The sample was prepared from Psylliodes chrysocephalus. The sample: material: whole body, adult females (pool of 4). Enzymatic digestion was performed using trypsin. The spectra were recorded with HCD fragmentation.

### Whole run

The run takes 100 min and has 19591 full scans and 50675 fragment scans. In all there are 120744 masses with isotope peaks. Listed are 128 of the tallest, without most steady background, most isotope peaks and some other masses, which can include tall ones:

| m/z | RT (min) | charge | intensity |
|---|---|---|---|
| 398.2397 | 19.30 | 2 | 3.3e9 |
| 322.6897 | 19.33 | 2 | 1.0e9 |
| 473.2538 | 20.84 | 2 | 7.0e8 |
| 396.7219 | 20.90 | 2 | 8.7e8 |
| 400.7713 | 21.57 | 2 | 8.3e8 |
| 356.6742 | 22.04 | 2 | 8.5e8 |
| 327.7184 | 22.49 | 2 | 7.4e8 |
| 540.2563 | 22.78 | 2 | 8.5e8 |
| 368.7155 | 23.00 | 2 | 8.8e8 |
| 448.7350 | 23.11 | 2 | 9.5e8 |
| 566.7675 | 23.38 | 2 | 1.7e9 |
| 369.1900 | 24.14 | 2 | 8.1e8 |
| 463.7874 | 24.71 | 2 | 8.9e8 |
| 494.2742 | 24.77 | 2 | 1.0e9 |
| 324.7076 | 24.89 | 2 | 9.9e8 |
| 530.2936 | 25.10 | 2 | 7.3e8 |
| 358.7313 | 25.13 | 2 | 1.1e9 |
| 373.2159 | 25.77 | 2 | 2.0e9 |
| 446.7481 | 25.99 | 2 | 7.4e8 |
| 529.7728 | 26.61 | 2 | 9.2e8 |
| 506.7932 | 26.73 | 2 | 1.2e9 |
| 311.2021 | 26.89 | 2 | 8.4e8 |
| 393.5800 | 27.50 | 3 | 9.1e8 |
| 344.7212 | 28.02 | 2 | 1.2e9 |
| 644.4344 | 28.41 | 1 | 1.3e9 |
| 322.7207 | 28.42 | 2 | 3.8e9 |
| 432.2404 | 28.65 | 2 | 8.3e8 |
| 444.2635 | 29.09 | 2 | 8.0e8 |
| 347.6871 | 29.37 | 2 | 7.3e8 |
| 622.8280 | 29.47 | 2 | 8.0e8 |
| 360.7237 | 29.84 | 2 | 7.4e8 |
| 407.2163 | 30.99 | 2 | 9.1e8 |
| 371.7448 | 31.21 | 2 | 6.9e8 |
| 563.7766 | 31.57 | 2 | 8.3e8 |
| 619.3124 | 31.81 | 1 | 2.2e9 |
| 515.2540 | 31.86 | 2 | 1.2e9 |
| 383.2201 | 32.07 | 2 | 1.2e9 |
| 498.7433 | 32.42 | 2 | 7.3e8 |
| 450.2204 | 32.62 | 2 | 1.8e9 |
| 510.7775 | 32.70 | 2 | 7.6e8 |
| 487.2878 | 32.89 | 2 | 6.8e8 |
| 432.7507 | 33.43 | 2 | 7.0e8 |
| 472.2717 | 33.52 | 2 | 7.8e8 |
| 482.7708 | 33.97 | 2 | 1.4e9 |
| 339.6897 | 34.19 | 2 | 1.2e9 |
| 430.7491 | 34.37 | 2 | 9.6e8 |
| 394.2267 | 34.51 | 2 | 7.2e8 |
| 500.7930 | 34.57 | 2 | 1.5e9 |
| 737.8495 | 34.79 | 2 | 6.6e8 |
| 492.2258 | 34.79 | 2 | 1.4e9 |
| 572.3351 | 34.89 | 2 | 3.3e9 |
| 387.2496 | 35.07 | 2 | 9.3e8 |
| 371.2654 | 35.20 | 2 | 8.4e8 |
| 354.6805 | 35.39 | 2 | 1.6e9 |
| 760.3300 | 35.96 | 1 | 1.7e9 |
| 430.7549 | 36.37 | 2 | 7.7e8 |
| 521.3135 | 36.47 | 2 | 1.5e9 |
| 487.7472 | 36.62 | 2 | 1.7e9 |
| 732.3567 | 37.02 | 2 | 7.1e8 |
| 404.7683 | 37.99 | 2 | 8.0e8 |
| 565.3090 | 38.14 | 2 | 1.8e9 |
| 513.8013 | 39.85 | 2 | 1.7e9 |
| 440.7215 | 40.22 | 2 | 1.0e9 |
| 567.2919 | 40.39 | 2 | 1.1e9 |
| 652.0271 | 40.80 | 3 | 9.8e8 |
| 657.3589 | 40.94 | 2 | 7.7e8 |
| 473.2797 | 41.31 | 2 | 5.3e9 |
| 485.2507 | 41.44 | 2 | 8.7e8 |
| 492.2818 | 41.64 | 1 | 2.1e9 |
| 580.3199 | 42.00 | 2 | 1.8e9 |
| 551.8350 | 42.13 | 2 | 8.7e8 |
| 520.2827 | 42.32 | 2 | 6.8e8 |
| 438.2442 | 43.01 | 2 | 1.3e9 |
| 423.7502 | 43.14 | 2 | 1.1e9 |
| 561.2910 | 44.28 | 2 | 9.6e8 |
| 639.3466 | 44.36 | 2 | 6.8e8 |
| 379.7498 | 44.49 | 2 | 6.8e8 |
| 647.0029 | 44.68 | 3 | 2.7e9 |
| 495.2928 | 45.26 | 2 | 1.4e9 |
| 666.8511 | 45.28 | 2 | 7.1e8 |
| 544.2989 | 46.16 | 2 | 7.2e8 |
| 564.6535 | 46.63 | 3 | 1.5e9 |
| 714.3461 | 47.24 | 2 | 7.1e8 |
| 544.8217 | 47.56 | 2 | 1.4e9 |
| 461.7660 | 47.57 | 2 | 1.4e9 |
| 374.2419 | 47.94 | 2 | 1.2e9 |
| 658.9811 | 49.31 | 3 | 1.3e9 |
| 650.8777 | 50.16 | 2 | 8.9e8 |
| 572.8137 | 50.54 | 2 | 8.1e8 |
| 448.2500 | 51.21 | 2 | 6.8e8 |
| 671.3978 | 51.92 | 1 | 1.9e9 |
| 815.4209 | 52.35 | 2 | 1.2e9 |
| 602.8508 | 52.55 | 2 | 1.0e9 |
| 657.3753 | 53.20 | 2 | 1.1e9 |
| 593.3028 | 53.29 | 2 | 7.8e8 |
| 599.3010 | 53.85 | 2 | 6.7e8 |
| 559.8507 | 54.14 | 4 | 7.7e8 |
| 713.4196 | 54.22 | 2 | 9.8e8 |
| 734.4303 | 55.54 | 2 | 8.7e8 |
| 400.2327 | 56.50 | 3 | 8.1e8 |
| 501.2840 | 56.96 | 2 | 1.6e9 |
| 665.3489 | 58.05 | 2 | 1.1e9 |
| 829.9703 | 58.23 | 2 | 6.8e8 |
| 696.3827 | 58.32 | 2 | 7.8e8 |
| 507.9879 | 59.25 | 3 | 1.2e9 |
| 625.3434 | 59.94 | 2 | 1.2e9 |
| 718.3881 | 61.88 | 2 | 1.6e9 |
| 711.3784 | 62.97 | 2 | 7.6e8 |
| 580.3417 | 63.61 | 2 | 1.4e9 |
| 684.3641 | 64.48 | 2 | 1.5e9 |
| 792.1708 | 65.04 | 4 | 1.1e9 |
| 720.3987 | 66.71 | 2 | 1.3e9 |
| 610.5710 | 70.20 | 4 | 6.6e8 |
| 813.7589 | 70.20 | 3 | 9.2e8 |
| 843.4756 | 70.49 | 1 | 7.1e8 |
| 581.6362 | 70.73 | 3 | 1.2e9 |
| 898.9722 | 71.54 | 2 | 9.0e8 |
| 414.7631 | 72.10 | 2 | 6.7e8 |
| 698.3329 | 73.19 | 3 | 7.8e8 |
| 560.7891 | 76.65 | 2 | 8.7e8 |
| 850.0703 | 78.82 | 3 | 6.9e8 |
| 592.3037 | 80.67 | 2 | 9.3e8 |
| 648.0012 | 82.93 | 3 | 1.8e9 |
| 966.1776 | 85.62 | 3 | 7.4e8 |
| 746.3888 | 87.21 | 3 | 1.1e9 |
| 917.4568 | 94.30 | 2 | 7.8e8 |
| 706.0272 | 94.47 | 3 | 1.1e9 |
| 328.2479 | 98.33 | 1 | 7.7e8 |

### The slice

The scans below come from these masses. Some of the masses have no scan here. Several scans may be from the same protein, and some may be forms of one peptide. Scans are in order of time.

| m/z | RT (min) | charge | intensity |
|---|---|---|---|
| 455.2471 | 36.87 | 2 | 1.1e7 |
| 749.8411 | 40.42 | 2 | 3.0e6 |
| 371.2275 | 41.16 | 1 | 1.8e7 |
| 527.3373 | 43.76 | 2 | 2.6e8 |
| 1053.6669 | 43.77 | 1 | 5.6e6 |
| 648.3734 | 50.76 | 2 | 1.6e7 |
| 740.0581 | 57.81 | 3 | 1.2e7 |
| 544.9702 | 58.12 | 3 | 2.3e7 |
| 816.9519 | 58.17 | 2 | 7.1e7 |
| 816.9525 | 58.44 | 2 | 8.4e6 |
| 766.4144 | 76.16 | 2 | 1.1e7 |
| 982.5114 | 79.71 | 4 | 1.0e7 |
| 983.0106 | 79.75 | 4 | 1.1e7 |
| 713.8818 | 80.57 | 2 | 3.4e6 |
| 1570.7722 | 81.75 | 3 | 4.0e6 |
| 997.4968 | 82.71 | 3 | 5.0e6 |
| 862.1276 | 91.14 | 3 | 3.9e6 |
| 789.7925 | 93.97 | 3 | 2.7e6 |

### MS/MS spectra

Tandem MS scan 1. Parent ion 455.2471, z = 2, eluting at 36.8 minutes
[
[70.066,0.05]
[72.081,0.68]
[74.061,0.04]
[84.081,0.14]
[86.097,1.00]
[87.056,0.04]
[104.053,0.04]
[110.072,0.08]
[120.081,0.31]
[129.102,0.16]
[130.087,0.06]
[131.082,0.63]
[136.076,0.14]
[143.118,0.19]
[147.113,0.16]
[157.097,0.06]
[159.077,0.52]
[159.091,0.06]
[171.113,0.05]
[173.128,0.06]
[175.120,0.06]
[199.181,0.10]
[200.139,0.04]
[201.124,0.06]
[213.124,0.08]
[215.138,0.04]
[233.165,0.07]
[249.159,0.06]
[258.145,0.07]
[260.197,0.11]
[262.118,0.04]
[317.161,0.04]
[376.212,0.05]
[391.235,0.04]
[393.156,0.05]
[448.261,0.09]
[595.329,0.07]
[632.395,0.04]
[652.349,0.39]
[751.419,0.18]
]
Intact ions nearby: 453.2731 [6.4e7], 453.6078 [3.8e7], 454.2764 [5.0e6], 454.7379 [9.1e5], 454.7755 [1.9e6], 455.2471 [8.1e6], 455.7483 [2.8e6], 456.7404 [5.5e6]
First choice: SAVGFGMLK - 99%
Source protein: Ragulator complex protein LAMTOR2 homolog (PSYICH_LOCUS5739, A0A9P0CS58)
Fragment assignments: 147.113 -> y1 | 260.197 -> y2 | 391.235 -> y3 | 448.261 -> y4 | 595.329 -> y5 | 652.349 -> y6 | 751.419 -> y7 | 376.212 -> y7++ | 159.077 -> b2 | 258.145 -> b3 | 129.102 -> y1-H2O | 130.087 -> y1-NH3 | 131.082 -> a2 | 143.118 -> internal-AV-CO | 157.097 -> internal-VG | 171.113 -> internal-AV | 262.118 -> internal-GFG | 72.081 -> immonium V | 84.081 -> immonium K-NH3 | 86.097 -> immonium L/I | 104.053 -> immonium M | 120.081 -> immonium F

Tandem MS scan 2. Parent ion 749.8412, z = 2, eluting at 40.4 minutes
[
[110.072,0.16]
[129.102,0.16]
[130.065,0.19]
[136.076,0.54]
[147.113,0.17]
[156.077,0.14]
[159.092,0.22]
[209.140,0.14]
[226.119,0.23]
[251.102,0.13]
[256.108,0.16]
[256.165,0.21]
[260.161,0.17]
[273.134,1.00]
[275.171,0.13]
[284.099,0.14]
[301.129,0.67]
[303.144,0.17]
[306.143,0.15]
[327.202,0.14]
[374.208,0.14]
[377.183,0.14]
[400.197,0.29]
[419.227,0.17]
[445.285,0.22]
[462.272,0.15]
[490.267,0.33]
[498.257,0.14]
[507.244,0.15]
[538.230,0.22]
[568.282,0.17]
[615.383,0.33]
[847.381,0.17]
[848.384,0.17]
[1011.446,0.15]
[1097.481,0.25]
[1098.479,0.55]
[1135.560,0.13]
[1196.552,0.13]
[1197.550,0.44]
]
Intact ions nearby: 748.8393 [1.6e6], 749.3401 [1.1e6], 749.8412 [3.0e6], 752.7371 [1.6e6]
First choice: NWVSYGYEYTSK isolated at M+2 - 85% or other - 15%
Source protein: NADH dehydrogenase [ubiquinone] 1 beta subcomplex subunit 11, mitochondrial (PSYICH_LOCUS9092, A0A9P0GGA3)
Fragment assignments: 147.113 -> y1 | 498.257 -> y4 | 847.381 -> y7 | 1097.481 -> y9 | 1196.552 -> y10 | 301.129 -> b2 | 400.197 -> b3 | 129.102 -> y1-H2O | 284.099 -> b2-NH3 | 273.134 -> a2 | 136.076 -> immonium Y | 159.092 -> immonium W | 848.384 -> y7 isotope | 1098.479 -> y9 isotope | 1197.550 -> y10 isotope

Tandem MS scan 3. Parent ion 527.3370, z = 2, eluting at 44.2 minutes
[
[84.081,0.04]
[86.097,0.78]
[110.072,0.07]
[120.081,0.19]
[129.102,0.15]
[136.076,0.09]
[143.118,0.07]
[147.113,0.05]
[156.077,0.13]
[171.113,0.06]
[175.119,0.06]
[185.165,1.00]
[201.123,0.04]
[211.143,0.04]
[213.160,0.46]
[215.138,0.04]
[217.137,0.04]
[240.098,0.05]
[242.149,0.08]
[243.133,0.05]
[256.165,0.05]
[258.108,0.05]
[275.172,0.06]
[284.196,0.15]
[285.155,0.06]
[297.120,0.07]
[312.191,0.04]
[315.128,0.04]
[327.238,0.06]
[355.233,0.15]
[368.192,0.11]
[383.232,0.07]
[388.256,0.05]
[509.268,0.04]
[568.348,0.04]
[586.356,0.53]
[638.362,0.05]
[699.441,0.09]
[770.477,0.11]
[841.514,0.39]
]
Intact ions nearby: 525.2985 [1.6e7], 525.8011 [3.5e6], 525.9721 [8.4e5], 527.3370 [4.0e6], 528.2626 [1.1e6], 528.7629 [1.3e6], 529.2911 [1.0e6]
First choice: LVAAIPTLAGK - 99%
Source protein: ATP synthase subunit g (PSYICH_LOCUS479, A0A9P0G6K1)
Fragment assignments: 147.113 -> y1 | 275.172 -> y3 | 388.256 -> y4 | 586.356 -> y6 | 699.441 -> y7 | 770.477 -> y8 | 841.514 -> y9 | 213.160 -> b2 | 284.196 -> b3 | 355.233 -> b4 | 129.102 -> y1-H2O | 568.348 -> y6-H2O | 185.165 -> a2 | 327.238 -> a4 | 143.118 -> internal-VA-CO | 171.113 -> internal-VA | 211.143 -> internal-IP | 215.138 -> internal-TL | 242.149 -> internal-VAA | 256.165 -> internal-AAI | 312.191 -> internal-IPT | 383.232 -> internal-AIPT | 84.081 -> immonium K-NH3 | 86.097 -> immonium L/I

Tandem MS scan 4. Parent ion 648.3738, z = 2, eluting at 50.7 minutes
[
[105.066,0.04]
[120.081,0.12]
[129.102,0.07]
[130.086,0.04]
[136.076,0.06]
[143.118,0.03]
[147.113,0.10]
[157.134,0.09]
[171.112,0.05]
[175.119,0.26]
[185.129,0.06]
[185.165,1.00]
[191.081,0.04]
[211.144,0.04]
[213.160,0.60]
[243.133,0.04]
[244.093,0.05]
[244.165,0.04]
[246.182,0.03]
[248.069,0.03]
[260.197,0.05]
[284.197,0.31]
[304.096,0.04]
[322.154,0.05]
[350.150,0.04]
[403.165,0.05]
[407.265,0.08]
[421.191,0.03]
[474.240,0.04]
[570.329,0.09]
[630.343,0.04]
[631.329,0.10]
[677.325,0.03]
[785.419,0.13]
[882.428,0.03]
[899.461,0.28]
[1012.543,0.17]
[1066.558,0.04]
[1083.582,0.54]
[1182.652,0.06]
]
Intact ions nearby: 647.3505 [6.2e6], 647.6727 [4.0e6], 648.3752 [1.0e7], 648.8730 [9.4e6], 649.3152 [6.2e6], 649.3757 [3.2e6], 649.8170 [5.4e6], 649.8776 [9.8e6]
First choice: IVALNSQYFLK - 99%
Source protein: rRNA 2'-O-methyltransferase fibrillarin (PSYICH_LOCUS13095, A0A9P0D6I9)
Fragment assignments: 147.113 -> y1 | 260.197 -> y2 | 407.265 -> y3 | 570.329 -> y4 | 785.419 -> y6 | 899.461 -> y7 | 1012.543 -> y8 | 1083.582 -> y9 | 1182.652 -> y10 | 213.160 -> b2 | 284.197 -> b3 | 129.102 -> y1-H2O | 130.086 -> y1-NH3 | 882.428 -> y7-NH3 | 1066.558 -> y9-NH3 | 185.165 -> a2 | 143.118 -> internal-VA-CO | 157.134 -> internal-AL-CO | 171.112 -> internal-VA | 185.129 -> internal-AL | 120.081 -> immonium F | 136.076 -> immonium Y

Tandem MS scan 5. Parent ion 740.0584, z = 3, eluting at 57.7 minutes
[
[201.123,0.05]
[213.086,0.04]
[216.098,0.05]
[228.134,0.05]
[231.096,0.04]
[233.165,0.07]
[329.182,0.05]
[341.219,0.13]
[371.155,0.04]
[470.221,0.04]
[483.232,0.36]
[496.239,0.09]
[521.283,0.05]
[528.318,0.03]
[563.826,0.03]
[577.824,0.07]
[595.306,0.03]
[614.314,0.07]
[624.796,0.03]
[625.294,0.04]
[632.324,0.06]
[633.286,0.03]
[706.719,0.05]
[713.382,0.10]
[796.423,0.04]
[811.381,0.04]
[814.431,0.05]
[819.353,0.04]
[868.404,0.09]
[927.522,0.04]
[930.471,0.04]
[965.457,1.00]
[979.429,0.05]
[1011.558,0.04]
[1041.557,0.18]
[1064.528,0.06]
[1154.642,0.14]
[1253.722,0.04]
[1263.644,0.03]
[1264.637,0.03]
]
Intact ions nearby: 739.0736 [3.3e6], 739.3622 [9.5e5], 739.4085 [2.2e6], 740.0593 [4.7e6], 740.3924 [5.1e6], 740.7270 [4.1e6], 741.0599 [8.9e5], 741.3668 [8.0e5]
First choice: GKEDALVTLNLVPGSEVYGEK - 99%
Source protein: rRNA 2'-O-methyltransferase fibrillarin (PSYICH_LOCUS13095, A0A9P0D6I9)
Fragment assignments: 496.239 -> y4 | 595.306 -> y5 | 811.381 -> y7 | 868.404 -> y8 | 965.457 -> y9 | 483.232 -> y9++ | 1064.528 -> y10 | 614.314 -> b6 | 713.382 -> b7 | 814.431 -> b8 | 927.522 -> b9 | 1041.557 -> b10 | 521.283 -> b10++ | 1154.642 -> b11 | 577.824 -> b11++ | 796.423 -> b8-H2O | 201.123 -> internal-VT | 228.134 -> internal-LN | 329.182 -> internal-TLN | 341.219 -> internal-LNL | 371.155 -> internal-PGSE | 470.221 -> internal-PGSEV | 633.286 -> internal-PGSEVY

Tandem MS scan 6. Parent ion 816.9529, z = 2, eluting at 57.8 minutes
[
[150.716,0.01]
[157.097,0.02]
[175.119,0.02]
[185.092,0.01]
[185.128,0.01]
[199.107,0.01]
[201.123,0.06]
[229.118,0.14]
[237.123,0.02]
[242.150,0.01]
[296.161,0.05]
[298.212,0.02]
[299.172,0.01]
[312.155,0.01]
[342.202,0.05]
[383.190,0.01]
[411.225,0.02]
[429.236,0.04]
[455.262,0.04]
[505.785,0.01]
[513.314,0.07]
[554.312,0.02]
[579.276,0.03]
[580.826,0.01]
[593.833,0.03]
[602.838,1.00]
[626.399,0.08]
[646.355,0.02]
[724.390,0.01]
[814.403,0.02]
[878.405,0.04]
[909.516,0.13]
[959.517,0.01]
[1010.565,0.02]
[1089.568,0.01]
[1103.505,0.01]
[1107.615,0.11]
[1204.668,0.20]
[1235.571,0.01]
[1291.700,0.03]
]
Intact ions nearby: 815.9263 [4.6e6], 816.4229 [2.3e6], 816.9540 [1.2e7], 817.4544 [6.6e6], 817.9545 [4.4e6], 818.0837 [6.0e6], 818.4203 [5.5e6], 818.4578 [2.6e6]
First choice: VELSPPTPADIPQIR - 99%
Source protein: ATP synthase subunit g (PSYICH_LOCUS479, A0A9P0G6K1)
Fragment assignments: 175.119 -> y1 | 513.314 -> y4 | 626.399 -> y5 | 909.516 -> y8 | 455.262 -> y8++ | 1010.565 -> y9 | 505.785 -> y9++ | 1107.615 -> y10 | 554.312 -> y10++ | 1204.668 -> y11 | 602.838 -> y11++ | 1291.700 -> y12 | 646.355 -> y12++ | 229.118 -> b2 | 342.202 -> b3 | 429.236 -> b4 | 724.390 -> b7 | 593.833 -> y11-H2O++ | 411.225 -> b4-H2O | 201.123 -> a2 | 157.097 -> internal-SP-CO | 185.092 -> internal-SP | 199.107 -> internal-PT | 242.150 -> internal-QI | 296.161 -> internal-PPT | 383.190 -> internal-SPPT | 579.276 -> internal-PPTPAD

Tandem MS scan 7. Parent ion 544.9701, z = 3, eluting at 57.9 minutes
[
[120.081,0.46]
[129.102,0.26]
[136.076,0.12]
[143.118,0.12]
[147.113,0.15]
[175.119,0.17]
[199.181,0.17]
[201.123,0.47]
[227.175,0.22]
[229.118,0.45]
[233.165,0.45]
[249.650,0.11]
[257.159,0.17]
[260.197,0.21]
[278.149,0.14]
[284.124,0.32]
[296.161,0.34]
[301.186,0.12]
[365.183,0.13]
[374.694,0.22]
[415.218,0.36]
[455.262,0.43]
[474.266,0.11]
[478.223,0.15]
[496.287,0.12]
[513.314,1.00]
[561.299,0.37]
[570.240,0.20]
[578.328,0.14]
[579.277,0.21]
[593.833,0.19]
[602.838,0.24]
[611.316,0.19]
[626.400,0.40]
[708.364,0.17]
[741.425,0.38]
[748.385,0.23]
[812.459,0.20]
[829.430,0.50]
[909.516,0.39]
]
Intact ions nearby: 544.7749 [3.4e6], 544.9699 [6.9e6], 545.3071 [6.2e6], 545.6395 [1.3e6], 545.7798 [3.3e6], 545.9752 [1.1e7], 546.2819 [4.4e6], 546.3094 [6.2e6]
Same neutral mass as scan 6, in a different charge state and at about the same time. Shared peaks include that scan's b2, y1, y4, y5, y8, y8++ and y11++.
First choice: VELSPPTPADIPQIR - 99%
Source protein: ATP synthase subunit g (PSYICH_LOCUS479, A0A9P0G6K1)
Fragment assignments: 175.119 -> y1 | 513.314 -> y4 | 257.159 -> y4++ | 626.400 -> y5 | 741.425 -> y6 | 812.459 -> y7 | 909.516 -> y8 | 455.262 -> y8++ | 602.838 -> y11++ | 229.118 -> b2 | 496.287 -> y4-NH3 | 593.833 -> y11-H2O++ | 201.123 -> a2 | 278.149 -> internal-PPT-H2O | 284.124 -> internal-PAD | 296.161 -> internal-PPT | 579.277 -> internal-PPTPAD

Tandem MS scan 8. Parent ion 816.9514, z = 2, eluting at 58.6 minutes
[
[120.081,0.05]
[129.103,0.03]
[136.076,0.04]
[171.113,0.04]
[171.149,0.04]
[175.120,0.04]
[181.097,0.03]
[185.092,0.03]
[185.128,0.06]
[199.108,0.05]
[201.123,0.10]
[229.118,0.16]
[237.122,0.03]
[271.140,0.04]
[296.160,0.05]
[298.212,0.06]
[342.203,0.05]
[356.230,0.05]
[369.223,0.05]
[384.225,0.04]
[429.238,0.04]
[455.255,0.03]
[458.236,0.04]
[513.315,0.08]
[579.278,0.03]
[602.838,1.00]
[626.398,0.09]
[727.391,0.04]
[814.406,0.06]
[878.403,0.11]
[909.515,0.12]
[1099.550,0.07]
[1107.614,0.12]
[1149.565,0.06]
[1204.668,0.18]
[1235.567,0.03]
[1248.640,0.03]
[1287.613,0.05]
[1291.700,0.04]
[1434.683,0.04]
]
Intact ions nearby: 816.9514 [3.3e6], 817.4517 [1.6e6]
The same neutral mass as scan 7, in a different charge state. Shared peaks include scan 7's b2, y1, y4, y5, y8 and y11++.
First choice: VELSPPTPADIPQIR - 99%
Source protein: ATP synthase subunit g (PSYICH_LOCUS479, A0A9P0G6K1)
Fragment assignments: 175.120 -> y1 | 513.315 -> y4 | 626.398 -> y5 | 909.515 -> y8 | 1107.614 -> y10 | 1204.668 -> y11 | 602.838 -> y11++ | 1291.700 -> y12 | 229.118 -> b2 | 342.203 -> b3 | 429.238 -> b4 | 201.123 -> a2 | 171.113 -> internal-PT-CO | 181.097 -> internal-PT-H2O | 185.092 -> internal-SP | 199.108 -> internal-PT | 296.160 -> internal-PPT | 579.278 -> internal-PPTPAD

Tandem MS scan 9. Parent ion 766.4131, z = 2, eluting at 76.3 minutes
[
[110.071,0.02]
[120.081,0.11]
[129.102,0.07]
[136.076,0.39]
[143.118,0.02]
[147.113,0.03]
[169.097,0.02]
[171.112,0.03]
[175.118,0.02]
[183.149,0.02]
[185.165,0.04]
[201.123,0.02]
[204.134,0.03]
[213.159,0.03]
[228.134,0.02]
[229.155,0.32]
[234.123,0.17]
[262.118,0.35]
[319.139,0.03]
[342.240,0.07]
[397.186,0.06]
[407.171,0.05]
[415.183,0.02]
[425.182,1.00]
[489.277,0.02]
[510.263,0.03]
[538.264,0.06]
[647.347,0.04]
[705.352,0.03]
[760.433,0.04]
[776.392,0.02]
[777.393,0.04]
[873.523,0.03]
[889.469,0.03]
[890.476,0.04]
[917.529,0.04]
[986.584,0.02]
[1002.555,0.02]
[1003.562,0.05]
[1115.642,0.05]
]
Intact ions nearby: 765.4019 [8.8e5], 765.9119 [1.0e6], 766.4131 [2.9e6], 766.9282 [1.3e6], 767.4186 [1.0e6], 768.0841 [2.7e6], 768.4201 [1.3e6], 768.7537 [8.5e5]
First choice: GLEDILLATDSLNR isolated at M+2 - 90%
Source protein: Translation initiation factor eIF2B subunit epsilon (PSYICH_LOCUS1660, A0A9P0CI50)
Fragment assignments: 175.118 -> y1 | 489.277 -> y4 | 705.352 -> y6 | 776.392 -> y7 | 889.469 -> y8 | 1002.555 -> y9 | 1115.642 -> y10 | 171.112 -> b2 | 415.183 -> b4 | 143.118 -> a2 | 777.393 -> y7 isotope | 890.476 -> y8 isotope | 1003.562 -> y9 isotope

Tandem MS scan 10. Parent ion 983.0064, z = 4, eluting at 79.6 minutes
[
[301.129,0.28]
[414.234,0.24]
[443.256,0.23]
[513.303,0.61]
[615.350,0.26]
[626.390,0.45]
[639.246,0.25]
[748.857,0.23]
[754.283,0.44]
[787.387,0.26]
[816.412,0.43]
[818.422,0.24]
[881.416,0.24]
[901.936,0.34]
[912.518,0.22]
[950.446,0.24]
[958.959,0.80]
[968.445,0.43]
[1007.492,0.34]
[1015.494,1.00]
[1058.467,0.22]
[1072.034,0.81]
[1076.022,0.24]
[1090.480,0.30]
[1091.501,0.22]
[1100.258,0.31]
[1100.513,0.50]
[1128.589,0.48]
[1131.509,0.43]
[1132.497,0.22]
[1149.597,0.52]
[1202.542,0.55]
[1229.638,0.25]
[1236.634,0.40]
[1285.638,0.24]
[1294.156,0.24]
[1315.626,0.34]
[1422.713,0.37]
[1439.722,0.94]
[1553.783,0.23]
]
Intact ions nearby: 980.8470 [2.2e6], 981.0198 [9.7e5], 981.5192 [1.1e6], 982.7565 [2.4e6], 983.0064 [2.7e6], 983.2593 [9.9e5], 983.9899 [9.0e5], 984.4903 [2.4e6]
First choice: ALTQVLSQANTGGVETTLLLNTEGSLLAYSGYGDKDAR isolated at M+2 - 90%
Source protein: Ragulator complex protein LAMTOR2 homolog (PSYICH_LOCUS5739, A0A9P0CS58)
Fragment assignments: 881.416 -> y8 | 968.445 -> y9 | 1131.509 -> y10 | 1202.542 -> y11 | 1315.626 -> y12 | 901.936 -> y17++ | 958.959 -> y18++ | 1015.494 -> y19++ | 1072.034 -> y20++ | 1128.589 -> y21++ | 1229.638 -> y23++ | 1294.156 -> y24++ | 414.234 -> b4 | 513.303 -> b5 | 626.390 -> b6 | 912.518 -> b9 | 950.446 -> y9-H2O | 1285.638 -> y24-NH3++ | 1553.783 -> b16-NH3

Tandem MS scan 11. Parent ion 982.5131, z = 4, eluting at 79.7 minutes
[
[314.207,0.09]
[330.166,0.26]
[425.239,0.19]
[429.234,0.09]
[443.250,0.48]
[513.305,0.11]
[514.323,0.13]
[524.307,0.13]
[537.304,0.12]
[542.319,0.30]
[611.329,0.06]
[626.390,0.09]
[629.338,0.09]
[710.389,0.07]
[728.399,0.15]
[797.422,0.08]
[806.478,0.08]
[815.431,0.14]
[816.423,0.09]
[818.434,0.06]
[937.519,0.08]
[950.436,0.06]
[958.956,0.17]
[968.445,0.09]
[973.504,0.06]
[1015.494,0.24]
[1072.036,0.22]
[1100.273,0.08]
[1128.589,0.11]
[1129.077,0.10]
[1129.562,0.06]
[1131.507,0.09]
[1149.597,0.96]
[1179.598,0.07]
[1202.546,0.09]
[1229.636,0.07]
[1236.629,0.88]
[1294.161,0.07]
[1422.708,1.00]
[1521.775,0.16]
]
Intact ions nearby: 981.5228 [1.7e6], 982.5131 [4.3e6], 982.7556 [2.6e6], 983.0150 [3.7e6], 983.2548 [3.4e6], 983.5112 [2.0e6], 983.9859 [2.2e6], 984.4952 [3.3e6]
First choice: ALTQVLSQANTGGVETTLLLNTEGSLLAYSGYGDKDAR - 90%
Source protein: Ragulator complex protein LAMTOR2 homolog (PSYICH_LOCUS5739, A0A9P0CS58)
Fragment assignments: 968.445 -> y9 | 1131.507 -> y10 | 1202.546 -> y11 | 958.956 -> y18++ | 1015.494 -> y19++ | 1072.036 -> y20++ | 1128.589 -> y21++ | 1229.636 -> y23++ | 1294.161 -> y24++ | 513.305 -> b5 | 626.390 -> b6 | 950.436 -> y9-H2O

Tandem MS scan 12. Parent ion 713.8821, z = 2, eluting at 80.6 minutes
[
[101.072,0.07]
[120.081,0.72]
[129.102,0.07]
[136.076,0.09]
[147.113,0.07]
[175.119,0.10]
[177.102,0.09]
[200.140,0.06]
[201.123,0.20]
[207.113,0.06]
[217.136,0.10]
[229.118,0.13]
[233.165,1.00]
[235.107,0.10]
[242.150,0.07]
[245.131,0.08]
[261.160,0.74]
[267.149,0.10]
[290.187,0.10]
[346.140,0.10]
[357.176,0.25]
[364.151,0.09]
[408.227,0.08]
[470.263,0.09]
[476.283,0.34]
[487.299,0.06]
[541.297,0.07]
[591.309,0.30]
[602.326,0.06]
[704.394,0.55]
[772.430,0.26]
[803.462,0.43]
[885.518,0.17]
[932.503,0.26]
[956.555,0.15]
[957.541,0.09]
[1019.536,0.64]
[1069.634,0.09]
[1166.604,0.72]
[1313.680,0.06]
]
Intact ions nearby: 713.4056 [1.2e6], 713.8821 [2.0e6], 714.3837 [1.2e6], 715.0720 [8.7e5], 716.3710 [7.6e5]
First choice: LFFSEVIDSLTR - 99%
Source protein: Translation initiation factor eIF2B subunit epsilon (PSYICH_LOCUS1660, A0A9P0CI50)
Fragment assignments: 175.119 -> y1 | 476.283 -> y4 | 591.309 -> y5 | 704.394 -> y6 | 803.462 -> y7 | 932.503 -> y8 | 1019.536 -> y9 | 1166.604 -> y10 | 1313.680 -> y11 | 261.160 -> b2 | 408.227 -> b3 | 233.165 -> a2 | 201.123 -> internal-SL | 207.113 -> internal-FS-CO | 229.118 -> internal-EV | 235.107 -> internal-FS | 346.140 -> internal-FSE-H2O | 364.151 -> internal-FSE | 120.081 -> immonium F

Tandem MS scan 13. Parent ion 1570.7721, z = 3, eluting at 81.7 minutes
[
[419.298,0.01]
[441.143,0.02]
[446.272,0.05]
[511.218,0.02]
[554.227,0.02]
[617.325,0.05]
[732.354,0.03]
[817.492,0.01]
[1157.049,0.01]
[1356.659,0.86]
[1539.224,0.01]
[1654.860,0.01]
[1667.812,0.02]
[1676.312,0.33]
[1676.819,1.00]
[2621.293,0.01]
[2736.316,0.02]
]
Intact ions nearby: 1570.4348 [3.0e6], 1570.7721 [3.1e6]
First choice: no confident match

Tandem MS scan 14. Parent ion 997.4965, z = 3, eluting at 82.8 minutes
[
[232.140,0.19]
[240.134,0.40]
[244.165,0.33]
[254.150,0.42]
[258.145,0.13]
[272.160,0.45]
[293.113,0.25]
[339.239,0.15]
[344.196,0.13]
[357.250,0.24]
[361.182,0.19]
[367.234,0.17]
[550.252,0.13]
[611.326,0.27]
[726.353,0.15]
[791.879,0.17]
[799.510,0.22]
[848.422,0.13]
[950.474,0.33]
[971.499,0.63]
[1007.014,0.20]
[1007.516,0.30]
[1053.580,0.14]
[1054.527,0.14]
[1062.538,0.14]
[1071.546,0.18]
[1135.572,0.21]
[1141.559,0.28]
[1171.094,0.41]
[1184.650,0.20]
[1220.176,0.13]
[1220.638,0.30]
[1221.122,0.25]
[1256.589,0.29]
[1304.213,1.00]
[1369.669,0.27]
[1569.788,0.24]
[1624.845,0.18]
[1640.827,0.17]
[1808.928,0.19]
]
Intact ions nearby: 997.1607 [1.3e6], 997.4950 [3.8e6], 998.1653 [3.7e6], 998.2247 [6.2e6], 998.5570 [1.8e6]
First choice: GSLYEVAEQLSATASLLDSSQLDHIEGR isolated at M+1 - 99%
Source protein: Dynactin subunit 2 (PSYICH_LOCUS235, A0A9P0CDM1)
Fragment assignments: 232.140 -> y2 | 361.182 -> y3 | 611.326 -> y5 | 726.353 -> y6 | 1054.527 -> y9 | 1141.559 -> y10 | 1256.589 -> y11 | 1369.669 -> y12 | 1569.788 -> y14 | 1640.827 -> y15 | 950.474 -> y18++ | 1007.014 -> y19++ | 1135.572 -> y21++ | 1171.094 -> y22++ | 258.145 -> b3 | 550.252 -> b5 | 1062.538 -> y20-NH3++ | 240.134 -> b3-H2O | 254.150 -> internal-LSA-H2O | 272.160 -> internal-LSA | 293.113 -> internal-YE | 1007.516 -> y19++ isotope

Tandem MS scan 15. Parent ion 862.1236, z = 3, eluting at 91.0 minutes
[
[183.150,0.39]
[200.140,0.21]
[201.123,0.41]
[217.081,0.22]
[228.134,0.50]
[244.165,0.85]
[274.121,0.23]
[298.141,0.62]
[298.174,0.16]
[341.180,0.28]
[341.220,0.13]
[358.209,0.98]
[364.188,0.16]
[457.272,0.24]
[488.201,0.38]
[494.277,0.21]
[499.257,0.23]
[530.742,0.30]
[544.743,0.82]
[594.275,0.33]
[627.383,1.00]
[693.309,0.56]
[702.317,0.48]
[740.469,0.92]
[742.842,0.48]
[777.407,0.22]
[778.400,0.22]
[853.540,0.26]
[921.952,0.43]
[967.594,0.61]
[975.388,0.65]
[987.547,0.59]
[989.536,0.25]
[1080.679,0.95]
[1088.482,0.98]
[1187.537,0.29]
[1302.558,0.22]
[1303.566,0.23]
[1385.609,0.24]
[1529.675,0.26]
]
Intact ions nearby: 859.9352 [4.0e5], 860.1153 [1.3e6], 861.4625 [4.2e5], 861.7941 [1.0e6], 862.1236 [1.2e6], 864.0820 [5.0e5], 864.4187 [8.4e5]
First choice: none found
Seems to contain ions of: RGGLDSC[Carbamidomethyl]DNIVDTVINILGLVNPK (3+, m/z 861.46): 244.165 -> y2 | 358.209 -> y3 | 627.383 -> y6 | 740.469 -> y7 | 967.594 -> y9 | 1080.679 -> y10 | 1088.482 -> b10

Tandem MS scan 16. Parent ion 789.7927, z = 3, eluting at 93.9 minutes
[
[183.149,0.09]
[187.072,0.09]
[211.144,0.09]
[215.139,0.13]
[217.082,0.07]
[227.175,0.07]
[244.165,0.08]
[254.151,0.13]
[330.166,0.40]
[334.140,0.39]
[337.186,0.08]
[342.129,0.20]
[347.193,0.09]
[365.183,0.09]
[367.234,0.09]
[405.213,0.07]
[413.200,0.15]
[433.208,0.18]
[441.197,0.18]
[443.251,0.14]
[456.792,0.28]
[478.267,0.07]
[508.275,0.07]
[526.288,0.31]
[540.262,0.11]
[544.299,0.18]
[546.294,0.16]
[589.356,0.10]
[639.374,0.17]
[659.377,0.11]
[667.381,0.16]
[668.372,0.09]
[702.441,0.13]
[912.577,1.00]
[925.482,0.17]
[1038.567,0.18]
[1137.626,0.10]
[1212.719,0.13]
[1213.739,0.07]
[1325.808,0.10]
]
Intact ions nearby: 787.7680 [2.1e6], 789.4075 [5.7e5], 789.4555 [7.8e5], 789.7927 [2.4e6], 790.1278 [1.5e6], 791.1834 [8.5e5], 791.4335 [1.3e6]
First choice: GEFVLLEPGVLSNVPLLSLLEK isolated at M+1 - 90%
Source protein: Translation initiation factor eIF2B subunit epsilon (PSYICH_LOCUS1660, A0A9P0CI50)
Fragment assignments: 589.356 -> y5 | 702.441 -> y6 | 912.577 -> y8 | 456.792 -> y8++ | 1212.719 -> y11 | 1325.808 -> y12 | 187.072 -> b2 | 334.140 -> b3 | 433.208 -> b4 | 546.294 -> b5 | 659.377 -> b6 | 405.213 -> a4 | 183.149 -> internal-PL-CO | 211.144 -> internal-PL | 227.175 -> internal-LL | 254.151 -> internal-PGV | 367.234 -> internal-PGVL | 443.251 -> internal-SLLE

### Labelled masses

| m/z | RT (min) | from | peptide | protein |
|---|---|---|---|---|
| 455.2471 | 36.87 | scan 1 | SAVGFGMLK | Ragulator complex protein LAMTOR2 homolog (A0A9P0CS58) |
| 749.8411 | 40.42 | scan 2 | NWVSYGYEYTSK isolated at M+2 | NADH dehydrogenase [ubiquinone] 1 beta subcomplex subunit 11, mitochondrial (A0A9P0GGA3) |
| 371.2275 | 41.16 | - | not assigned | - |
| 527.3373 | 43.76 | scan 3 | LVAAIPTLAGK | ATP synthase subunit g (A0A9P0G6K1) |
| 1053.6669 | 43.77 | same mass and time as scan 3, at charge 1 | LVAAIPTLAGK | ATP synthase subunit g (A0A9P0G6K1) |
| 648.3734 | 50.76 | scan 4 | IVALNSQYFLK | rRNA 2'-O-methyltransferase fibrillarin (A0A9P0D6I9) |
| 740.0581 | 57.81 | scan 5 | GKEDALVTLNLVPGSEVYGEK | rRNA 2'-O-methyltransferase fibrillarin (A0A9P0D6I9) |
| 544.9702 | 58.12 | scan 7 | VELSPPTPADIPQIR | ATP synthase subunit g (A0A9P0G6K1) |
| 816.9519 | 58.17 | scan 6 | VELSPPTPADIPQIR | ATP synthase subunit g (A0A9P0G6K1) |
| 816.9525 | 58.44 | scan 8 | VELSPPTPADIPQIR | ATP synthase subunit g (A0A9P0G6K1) |
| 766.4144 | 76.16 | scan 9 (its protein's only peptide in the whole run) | GLEDILLATDSLNR isolated at M+2 | Translation initiation factor eIF2B subunit epsilon (A0A9P0CI50) (rests on one peptide) |
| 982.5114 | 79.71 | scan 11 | ALTQVLSQANTGGVETTLLLNTEGSLLAYSGYGDKDAR | Ragulator complex protein LAMTOR2 homolog (A0A9P0CS58) |
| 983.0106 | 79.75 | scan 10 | ALTQVLSQANTGGVETTLLLNTEGSLLAYSGYGDKDAR isolated at M+2 | Ragulator complex protein LAMTOR2 homolog (A0A9P0CS58) |
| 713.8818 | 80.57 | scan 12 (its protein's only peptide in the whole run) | LFFSEVIDSLTR | Translation initiation factor eIF2B subunit epsilon (A0A9P0CI50) (rests on one peptide) |
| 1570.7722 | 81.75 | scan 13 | not assigned | - |
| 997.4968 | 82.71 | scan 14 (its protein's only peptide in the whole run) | GSLYEVAEQLSATASLLDSSQLDHIEGR isolated at M+1 | Dynactin subunit 2 (A0A9P0CDM1) (rests on one peptide) |
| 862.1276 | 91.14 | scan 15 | not assigned | - |
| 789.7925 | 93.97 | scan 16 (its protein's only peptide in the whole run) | GEFVLLEPGVLSNVPLLSLLEK isolated at M+1 | Translation initiation factor eIF2B subunit epsilon (A0A9P0CI50) (rests on one peptide) |

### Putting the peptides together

- Scans 1, 10 and 11: 2 peptides of Ragulator complex protein LAMTOR2 homolog (PSYICH_LOCUS5739, A0A9P0CS58). These scans cover residues 6-43 and 97-105 of its 127 residues.
- Scans 3, 6, 7 and 8: 2 peptides of ATP synthase subunit g (PSYICH_LOCUS479, A0A9P0G6K1). These scans cover residues 4-14 and 32-46 of its 99 residues.
- Scans 4 and 5: 2 peptides of rRNA 2'-O-methyltransferase fibrillarin (PSYICH_LOCUS13095, A0A9P0D6I9). These scans cover residues 117-137 and 261-271 of its 335 residues.
- Scans 9, 12 and 16: 3 peptides of Translation initiation factor eIF2B subunit epsilon (PSYICH_LOCUS1660, A0A9P0CI50). These scans cover residues 119-140, 168-181 and 476-487 of its 643 residues.